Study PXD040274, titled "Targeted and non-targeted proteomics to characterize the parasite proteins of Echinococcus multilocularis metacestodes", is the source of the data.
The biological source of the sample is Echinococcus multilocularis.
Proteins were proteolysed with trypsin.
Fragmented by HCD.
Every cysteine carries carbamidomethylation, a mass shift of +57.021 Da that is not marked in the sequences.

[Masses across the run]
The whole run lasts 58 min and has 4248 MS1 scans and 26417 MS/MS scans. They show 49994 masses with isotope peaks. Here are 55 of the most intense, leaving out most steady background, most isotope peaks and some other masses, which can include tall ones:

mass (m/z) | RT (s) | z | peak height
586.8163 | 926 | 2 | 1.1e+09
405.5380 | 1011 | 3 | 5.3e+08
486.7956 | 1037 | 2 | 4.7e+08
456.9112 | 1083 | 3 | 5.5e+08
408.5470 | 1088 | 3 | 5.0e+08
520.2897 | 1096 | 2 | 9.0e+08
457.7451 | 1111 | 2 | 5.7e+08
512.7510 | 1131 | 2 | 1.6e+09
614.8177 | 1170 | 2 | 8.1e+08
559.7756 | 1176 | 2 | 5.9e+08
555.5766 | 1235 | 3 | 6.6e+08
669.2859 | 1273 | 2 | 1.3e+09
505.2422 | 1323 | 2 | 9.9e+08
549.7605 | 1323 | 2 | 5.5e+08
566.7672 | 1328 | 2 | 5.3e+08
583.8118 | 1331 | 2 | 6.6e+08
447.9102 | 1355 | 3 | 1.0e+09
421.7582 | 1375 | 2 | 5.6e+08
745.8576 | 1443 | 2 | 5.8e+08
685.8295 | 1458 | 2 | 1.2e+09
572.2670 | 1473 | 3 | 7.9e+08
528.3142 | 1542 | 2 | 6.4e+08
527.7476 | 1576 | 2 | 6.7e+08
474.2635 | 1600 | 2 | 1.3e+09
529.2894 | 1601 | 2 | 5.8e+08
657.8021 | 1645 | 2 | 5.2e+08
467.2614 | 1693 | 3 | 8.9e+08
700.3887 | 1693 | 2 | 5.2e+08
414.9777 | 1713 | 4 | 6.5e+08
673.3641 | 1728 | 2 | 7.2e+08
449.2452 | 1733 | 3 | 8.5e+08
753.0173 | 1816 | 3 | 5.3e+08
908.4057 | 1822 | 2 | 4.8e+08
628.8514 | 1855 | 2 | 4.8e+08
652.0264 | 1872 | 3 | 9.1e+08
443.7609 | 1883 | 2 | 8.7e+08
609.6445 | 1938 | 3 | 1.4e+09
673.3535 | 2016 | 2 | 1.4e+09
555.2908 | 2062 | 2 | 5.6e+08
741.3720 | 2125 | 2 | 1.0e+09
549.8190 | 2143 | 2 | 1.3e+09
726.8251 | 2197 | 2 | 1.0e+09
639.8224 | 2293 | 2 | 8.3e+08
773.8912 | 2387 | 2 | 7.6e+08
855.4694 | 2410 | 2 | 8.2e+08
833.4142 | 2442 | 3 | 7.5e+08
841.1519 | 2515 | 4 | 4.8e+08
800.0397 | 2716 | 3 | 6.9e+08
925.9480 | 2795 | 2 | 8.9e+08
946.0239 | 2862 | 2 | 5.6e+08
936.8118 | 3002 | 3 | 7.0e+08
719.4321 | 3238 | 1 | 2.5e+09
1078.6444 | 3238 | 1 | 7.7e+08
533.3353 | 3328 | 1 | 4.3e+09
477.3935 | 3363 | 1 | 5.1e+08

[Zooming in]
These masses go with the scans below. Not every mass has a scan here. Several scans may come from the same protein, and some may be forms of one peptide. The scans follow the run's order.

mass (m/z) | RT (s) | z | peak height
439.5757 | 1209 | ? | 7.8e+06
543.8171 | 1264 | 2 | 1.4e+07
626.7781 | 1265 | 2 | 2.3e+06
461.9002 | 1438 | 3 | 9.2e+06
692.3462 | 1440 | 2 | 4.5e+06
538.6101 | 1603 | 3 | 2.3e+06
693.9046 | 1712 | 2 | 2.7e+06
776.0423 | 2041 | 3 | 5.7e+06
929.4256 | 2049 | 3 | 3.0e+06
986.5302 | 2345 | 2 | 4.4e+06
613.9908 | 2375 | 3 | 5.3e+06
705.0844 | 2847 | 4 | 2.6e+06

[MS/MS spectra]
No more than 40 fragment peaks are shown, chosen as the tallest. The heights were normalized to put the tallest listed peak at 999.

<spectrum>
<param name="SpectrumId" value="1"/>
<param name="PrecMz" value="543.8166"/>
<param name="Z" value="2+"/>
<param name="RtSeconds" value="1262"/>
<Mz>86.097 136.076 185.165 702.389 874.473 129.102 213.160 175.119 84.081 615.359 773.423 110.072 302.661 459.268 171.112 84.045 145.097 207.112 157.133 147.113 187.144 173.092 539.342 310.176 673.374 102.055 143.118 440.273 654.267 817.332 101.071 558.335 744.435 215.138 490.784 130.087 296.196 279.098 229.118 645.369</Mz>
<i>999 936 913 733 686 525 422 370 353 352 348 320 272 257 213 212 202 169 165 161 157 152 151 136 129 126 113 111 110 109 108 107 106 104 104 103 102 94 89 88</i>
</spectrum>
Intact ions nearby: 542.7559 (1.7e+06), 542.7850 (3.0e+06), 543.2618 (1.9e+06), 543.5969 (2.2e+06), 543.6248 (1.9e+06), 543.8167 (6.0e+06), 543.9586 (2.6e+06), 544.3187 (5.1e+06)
Ions assigned: y1 +R (175.12) | y4 +AVN (459.27) | y5 +V (558.34) | y6 +G (615.36) | y7 +S (702.39) | y8 +A (773.42) | y9 +T (874.47) | b2 +VL (213.16) | b3-H2O (296.20) | a2 (185.17) | VA-CO internal (143.12) | TA-CO internal (145.10) | VA internal (171.11) | TA internal (173.09) | LT-CO internal (187.14) | LT internal (215.14) | imm L/I (86.10)
What it could be:
1) VLTASGVAVNR (99%)
From: NEDD8-activating enzyme E1 regulatory subunit (EmuJ_000928200, A0A068YAQ6)

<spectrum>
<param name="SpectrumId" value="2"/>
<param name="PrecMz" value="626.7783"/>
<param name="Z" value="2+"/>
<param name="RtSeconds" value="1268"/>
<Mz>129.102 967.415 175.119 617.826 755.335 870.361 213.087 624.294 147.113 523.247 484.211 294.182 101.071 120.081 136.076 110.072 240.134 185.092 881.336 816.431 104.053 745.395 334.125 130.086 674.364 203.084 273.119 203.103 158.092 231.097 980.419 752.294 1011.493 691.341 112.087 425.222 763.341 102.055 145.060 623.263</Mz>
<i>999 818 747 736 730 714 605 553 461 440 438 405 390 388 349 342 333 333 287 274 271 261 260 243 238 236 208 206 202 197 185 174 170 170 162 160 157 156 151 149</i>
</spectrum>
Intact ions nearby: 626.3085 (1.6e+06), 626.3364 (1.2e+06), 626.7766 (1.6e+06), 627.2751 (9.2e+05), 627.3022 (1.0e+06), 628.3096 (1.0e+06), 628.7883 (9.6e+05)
Ions assigned: y1 +R (175.12) | y5 (523.25) | y6 +T (624.29) | y7 +M (755.34) | y8 +D (870.36) | y9 +P (967.42) | y9 2+ (484.21) | y1-NH3 (158.09) | a2 (145.06) | imm M (104.05) | imm R-NH3 (112.09)
What it could be:
1) GDLPDMTSSSSR (99%)
From: NEDD8-activating enzyme E1 regulatory subunit (EmuJ_000928200, A0A068YAQ6)

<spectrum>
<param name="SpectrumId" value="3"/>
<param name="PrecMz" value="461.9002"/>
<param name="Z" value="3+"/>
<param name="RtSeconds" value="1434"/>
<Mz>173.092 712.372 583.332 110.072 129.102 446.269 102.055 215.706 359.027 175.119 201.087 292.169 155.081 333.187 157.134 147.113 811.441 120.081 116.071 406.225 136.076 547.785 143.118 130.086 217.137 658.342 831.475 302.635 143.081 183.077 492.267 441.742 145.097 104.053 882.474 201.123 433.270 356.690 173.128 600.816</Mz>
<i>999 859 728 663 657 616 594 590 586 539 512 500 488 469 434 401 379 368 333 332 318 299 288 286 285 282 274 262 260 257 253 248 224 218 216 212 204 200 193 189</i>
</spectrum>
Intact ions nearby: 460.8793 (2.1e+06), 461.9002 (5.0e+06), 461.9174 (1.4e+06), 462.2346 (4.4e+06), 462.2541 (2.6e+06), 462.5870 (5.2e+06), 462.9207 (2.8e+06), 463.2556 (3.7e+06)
Ions assigned: y1 +R (175.12) | y3 +AS (333.19) | y4 +L (446.27) | y5 +H (583.33) | y5 2+ (292.17) | y6 +E (712.37) | y6 2+ (356.69) | y7 +V (811.44) | y7 2+ (406.23) | y8 +A (882.47) | y8 2+ (441.74) | y9 2+ +T (492.27) | b2 +EA (201.09) | y10-H2O 2+ (547.79) | b2-H2O (183.08) | a1 (102.06) | a2 (173.09) | AA internal (143.08) | imm H (110.07)
What it could be:
1) EAAETAVEHLASR (99%)
From: NEDD8-activating enzyme E1 regulatory subunit (EmuJ_000928200, A0A068YAQ6)

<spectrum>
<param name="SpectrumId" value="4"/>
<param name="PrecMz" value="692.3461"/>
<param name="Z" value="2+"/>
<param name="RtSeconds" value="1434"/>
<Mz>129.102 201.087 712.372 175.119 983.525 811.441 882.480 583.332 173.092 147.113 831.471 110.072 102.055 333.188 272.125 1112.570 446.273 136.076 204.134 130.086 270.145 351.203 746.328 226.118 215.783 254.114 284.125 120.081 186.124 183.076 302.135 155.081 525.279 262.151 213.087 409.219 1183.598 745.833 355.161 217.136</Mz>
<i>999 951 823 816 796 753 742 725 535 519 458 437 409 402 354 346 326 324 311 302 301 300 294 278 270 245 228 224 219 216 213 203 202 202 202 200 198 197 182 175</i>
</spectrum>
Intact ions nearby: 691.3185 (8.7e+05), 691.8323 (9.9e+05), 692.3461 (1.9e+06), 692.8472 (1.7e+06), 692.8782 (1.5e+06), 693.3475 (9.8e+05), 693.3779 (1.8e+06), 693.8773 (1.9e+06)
The same neutral mass as scan 3, at another charge and at about the same time. Shared peaks include scan 3's b2, y1, y3, y4, y5, y6, y7 and y8.
Ions assigned: y1 +R (175.12) | y2 +S (262.15) | y3 +A (333.19) | y4 +L (446.27) | y5 +H (583.33) | y6 +E (712.37) | y7 +V (811.44) | y8 +A (882.48) | y9 +T (983.53) | y10 +E (1112.57) | y11 +A (1183.60) | b2 +EA (201.09) | b3 +A (272.13) | b2-H2O (183.08) | b3-H2O (254.11) | a1 (102.06) | a2 (173.09) | AET-H2O internal (284.13) | AET internal (302.14) | HLAS internal (409.22) | imm H (110.07)
What it could be:
1) EAAETAVEHLASR (99%)
From: NEDD8-activating enzyme E1 regulatory subunit (EmuJ_000928200, A0A068YAQ6)

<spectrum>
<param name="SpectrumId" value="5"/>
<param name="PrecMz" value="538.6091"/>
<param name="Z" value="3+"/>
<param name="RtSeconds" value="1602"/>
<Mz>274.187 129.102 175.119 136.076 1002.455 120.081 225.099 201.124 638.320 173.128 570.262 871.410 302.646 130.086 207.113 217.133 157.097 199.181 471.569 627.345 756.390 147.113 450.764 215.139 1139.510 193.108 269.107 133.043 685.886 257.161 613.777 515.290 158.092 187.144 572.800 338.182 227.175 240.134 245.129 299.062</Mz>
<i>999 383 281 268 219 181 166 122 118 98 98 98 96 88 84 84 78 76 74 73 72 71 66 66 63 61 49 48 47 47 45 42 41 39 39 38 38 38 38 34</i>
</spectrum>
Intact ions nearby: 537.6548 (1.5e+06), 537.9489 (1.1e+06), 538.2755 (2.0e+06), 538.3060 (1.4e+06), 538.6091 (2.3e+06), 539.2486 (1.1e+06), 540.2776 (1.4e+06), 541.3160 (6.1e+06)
Ions assigned: y1 +R (175.12) | y2 +V (274.19) | y7 2+ (450.76) | y8 2+ +E (515.29) | y9 2+ +D (572.80) | y10 2+ +M (638.32) | y11 3+ +H (471.57) | b2 +LS (201.12) | b3 +H (338.18) | y1-NH3 (158.09) | y2-NH3 (257.16) | a2 (173.13) | SH internal (225.10) | HM internal (269.11)
What it could be:
1) LSHMDELRLEDVR as its M+1 isotope (99%)
From: NEDD8-activating enzyme E1 regulatory subunit (EmuJ_000928200, A0A068YAQ6)

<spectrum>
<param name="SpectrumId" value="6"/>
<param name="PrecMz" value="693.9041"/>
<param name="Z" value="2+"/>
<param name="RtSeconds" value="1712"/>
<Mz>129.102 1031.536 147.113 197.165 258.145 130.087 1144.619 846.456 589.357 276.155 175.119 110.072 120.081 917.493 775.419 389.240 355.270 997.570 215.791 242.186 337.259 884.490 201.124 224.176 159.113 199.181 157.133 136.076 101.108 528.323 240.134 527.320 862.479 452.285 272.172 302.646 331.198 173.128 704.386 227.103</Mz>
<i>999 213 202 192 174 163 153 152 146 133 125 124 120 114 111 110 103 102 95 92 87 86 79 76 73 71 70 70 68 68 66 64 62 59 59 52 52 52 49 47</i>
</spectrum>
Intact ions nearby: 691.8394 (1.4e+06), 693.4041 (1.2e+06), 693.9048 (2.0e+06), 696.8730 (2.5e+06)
Ions assigned: y1 +K (147.11) | y2 +E (276.16) | y3 +L (389.24) | y5 +SL (589.36) | y6 +D (704.39) | y7 +A (775.42) | y8 +A (846.46) | y9 +A (917.49) | y10 +N (1031.54) | y11 +I (1144.62) | b2 +KL (242.19) | b3 +I (355.27) | b9 (884.49) | b10 +L (997.57) | y1-H2O (129.10) | y1-NH3 (130.09) | y2-H2O (258.15) | b2-H2O (224.18) | b3-H2O (337.26) | b4-NH3 (452.29) | a1 (101.11) | SL-CO internal (173.13) | SL internal (201.12)
What it could be:
1) KLINAAADSLLEK as its M+1 isotope (99%)
From: NEDD8-activating enzyme E1 regulatory subunit (EmuJ_000928200, A0A068YAQ6)

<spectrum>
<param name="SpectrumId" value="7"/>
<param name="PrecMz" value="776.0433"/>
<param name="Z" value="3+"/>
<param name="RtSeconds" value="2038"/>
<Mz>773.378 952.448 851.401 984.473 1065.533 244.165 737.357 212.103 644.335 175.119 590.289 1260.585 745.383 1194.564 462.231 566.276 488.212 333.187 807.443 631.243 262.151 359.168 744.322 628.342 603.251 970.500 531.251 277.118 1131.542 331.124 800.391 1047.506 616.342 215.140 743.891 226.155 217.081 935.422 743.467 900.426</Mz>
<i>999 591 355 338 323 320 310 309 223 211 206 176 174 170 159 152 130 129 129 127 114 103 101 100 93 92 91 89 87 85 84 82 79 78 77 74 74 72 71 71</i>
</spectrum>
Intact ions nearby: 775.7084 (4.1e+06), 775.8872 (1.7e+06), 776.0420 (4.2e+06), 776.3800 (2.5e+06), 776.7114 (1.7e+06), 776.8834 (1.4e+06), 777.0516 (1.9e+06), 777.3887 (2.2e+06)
Ions assigned: y1 +R (175.12) | y2 +S (262.15) | y3 +A (333.19) | y4 +E (462.23) | y5 +Q (590.29) | y6 +F (737.36) | y7 +N (851.40) | y8 +T (952.45) | y9 +L (1065.53) | y10 +E (1194.56) | b5 (531.25) | b6 +I (644.34) | b7 +E (773.38) | b9 +PN (984.47) | b10 +F (1131.54) | b10 2+ (566.28) | b11 +E (1260.59) | y8-NH3 (935.42) | a6 (616.34) | a7 (745.38) | PN internal (212.10) | TI internal (215.14) | FE internal (277.12) | PNF internal (359.17) | EPNF internal (488.21)
What it could be:
1) SRGETIEPNFELTNFQEASR as its M+1 isotope (99%)
From: NEDD8-activating enzyme E1 regulatory subunit (EmuJ_000928200, A0A068YAQ6)

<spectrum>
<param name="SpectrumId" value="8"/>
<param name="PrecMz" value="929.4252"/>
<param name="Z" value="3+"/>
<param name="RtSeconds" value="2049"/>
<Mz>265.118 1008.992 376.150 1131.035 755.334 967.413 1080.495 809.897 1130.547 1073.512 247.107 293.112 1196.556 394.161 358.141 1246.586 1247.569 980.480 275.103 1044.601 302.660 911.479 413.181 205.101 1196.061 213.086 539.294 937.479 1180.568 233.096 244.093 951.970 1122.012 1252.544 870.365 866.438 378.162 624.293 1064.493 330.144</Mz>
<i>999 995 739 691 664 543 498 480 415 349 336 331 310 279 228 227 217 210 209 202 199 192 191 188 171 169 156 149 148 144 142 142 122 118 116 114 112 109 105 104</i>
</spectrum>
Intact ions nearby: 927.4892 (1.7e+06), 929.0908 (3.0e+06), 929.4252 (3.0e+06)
Ions assigned: y6 (624.29) | y7 +M (755.33) | y8 +D (870.37) | y9 +P (967.41) | y10 +L (1080.50) | y12 +GD (1252.54) | y15 2+ +PLR (809.90) | y16 2+ +L (866.44) | y18 2+ +GN (951.97) | y19 2+ +G (980.48) | y20 2+ +G (1008.99) | y21 2+ +E (1073.51) | y23 2+ +MN (1196.06) | y24 2+ +T (1246.59) | b2 +EY (293.11) | b3 +T (394.16) | y22-NH3 2+ (1122.01) | b2-H2O (275.10) | b3-H2O (376.15) | a2 (265.12) | TM-CO internal (205.10) | PD internal (213.09) | TM internal (233.10) | NE internal (244.09) | PLRGD internal (539.29) | y23 2+ iso1 (1196.56)
What it could be:
1) EYTMNEGGGNLPLRGDLPDMTSSSSR as its M+2 isotope (99%)
From: NEDD8-activating enzyme E1 regulatory subunit (EmuJ_000928200, A0A068YAQ6)

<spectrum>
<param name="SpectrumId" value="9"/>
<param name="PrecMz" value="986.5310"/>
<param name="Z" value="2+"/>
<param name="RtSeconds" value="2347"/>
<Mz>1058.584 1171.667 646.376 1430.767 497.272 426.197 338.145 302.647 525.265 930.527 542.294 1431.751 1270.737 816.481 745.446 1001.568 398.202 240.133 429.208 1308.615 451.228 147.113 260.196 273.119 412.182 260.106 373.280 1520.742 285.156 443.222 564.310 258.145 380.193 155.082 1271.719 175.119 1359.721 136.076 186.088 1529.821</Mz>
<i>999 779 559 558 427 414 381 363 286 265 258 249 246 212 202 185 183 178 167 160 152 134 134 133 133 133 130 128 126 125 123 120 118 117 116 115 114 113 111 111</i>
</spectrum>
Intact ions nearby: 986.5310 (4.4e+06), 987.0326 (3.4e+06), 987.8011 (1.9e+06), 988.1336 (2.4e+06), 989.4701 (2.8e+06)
Ions assigned: y1 +K (147.11) | y2 +L (260.20) | y3 +L (373.28) | y6 +GSE (646.38) | y7 +V (745.45) | y8 +A (816.48) | y9 +N (930.53) | y10 +A (1001.57) | y11 +G (1058.58) | y12 +L (1171.67) | y13 +V (1270.74) | y14 +C (1430.77) | y15 +V (1529.82) | b3 +LGS (258.15) | b5 +AN (443.22) | b6 +V (542.29) | b3-H2O (240.13) | b5-NH3 (426.20) | b6-NH3 (525.27) | AN internal (186.09) | VC internal (260.11) | SAN internal (273.12) | ANV internal (285.16)
What it could be:
1) LGSANVCVLGANAVGSELLK (99%)
From: NEDD8-activating enzyme E1 regulatory subunit (EmuJ_000928200, A0A068YAQ6)

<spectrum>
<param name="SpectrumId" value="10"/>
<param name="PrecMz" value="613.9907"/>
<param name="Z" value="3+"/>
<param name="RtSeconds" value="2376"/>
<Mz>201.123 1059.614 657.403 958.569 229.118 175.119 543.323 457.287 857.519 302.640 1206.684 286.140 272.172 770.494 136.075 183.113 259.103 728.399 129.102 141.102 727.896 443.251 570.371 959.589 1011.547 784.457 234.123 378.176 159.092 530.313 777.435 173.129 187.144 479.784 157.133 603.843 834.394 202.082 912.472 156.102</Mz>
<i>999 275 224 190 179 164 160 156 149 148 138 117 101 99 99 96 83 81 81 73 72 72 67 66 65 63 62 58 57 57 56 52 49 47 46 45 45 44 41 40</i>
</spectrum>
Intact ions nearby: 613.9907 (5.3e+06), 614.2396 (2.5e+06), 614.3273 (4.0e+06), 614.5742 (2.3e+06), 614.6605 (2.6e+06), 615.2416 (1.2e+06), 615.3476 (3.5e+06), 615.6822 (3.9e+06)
Ions assigned: y1 +R (175.12) | y2 +P (272.17) | y4 +GK (457.29) | y5 +I (570.37) | y6 +S (657.40) | y7 +L (770.49) | y8 +S (857.52) | y9 +T (958.57) | y9 2+ (479.78) | y10 +T (1059.61) | y10 2+ (530.31) | y11 +F (1206.68) | y11 2+ (603.84) | b2 +DL (229.12) | b3 +G (286.14) | a2 (201.12) | SN internal (202.08) | GSN internal (259.10)
What it could be:
1) DLGSNFFTTSLSIGKPR (99%)
From: NEDD8-activating enzyme E1 regulatory subunit (EmuJ_000928200, A0A068YAQ6)

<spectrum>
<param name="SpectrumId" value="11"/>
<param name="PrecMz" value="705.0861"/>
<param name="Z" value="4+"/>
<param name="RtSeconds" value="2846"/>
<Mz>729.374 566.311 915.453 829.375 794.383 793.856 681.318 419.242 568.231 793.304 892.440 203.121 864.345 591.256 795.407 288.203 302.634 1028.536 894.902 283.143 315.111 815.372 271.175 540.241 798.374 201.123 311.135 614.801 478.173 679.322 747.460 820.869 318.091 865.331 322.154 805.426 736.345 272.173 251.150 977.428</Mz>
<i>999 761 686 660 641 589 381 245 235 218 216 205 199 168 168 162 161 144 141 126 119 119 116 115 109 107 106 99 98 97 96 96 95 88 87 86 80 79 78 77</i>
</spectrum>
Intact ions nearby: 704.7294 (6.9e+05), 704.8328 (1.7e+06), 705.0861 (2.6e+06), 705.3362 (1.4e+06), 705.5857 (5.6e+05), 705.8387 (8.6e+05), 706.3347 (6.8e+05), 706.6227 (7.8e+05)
Ions assigned: y2 +LR (288.20) | y3 +M (419.24) | y4 +F (566.31) | y5 +Y (729.37) | y6 +W (915.45) | y7 +L (1028.54) | b3 +SDD (318.09) | b5 +LH (568.23) | b6 +L (681.32) | b11 2+ (614.80) | b12 2+ +E (679.32) | b13 2+ +N (736.35) | b14 2+ +D (793.86) | b15 2+ +A (829.38) | b16 2+ +M (894.90) | y2-NH3 (271.18) | b15-NH3 2+ (820.87) | a5 (540.24) | LH internal (251.15)
What it could be:
1) SDDLHLIPAHEENDAMLWYFMLR as its M+1 isotope (99%)
From: NEDD8-activating enzyme E1 regulatory subunit (EmuJ_000928200, A0A068YAQ6)

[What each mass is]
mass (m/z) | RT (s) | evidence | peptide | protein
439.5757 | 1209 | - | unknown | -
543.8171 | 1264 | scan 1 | VLTASGVAVNR | NEDD8-activating enzyme E1 regulatory subunit (A0A068YAQ6)
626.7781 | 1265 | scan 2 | GDLPDMTSSSSR | NEDD8-activating enzyme E1 regulatory subunit (A0A068YAQ6)
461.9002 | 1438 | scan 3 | EAAETAVEHLASR | NEDD8-activating enzyme E1 regulatory subunit (A0A068YAQ6)
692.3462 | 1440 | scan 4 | EAAETAVEHLASR | NEDD8-activating enzyme E1 regulatory subunit (A0A068YAQ6)
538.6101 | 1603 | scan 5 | LSHMDELRLEDVR as its M+1 isotope | NEDD8-activating enzyme E1 regulatory subunit (A0A068YAQ6)
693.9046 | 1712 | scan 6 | KLINAAADSLLEK as its M+1 isotope | NEDD8-activating enzyme E1 regulatory subunit (A0A068YAQ6)
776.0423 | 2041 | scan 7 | SRGETIEPNFELTNFQEASR as its M+1 isotope | NEDD8-activating enzyme E1 regulatory subunit (A0A068YAQ6)
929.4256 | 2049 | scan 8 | EYTMNEGGGNLPLRGDLPDMTSSSSR as its M+2 isotope | NEDD8-activating enzyme E1 regulatory subunit (A0A068YAQ6)
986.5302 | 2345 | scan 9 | LGSANVCVLGANAVGSELLK | NEDD8-activating enzyme E1 regulatory subunit (A0A068YAQ6)
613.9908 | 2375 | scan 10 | DLGSNFFTTSLSIGKPR | NEDD8-activating enzyme E1 regulatory subunit (A0A068YAQ6)
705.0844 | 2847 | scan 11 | SDDLHLIPAHEENDAMLWYFMLR as its M+1 isotope | NEDD8-activating enzyme E1 regulatory subunit (A0A068YAQ6)

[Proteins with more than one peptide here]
- Scans 1, 2, 3, 4, 5, 6, 7, 8, 9, 10 and 11: 10 peptides of NEDD8-activating enzyme E1 regulatory subunit (EmuJ_000928200, A0A068YAQ6). These scans cover residues 27-46, 68-84, 238-250, 253-272, 335-360, 370-395, 423-445 and 498-508 of its 569 residues.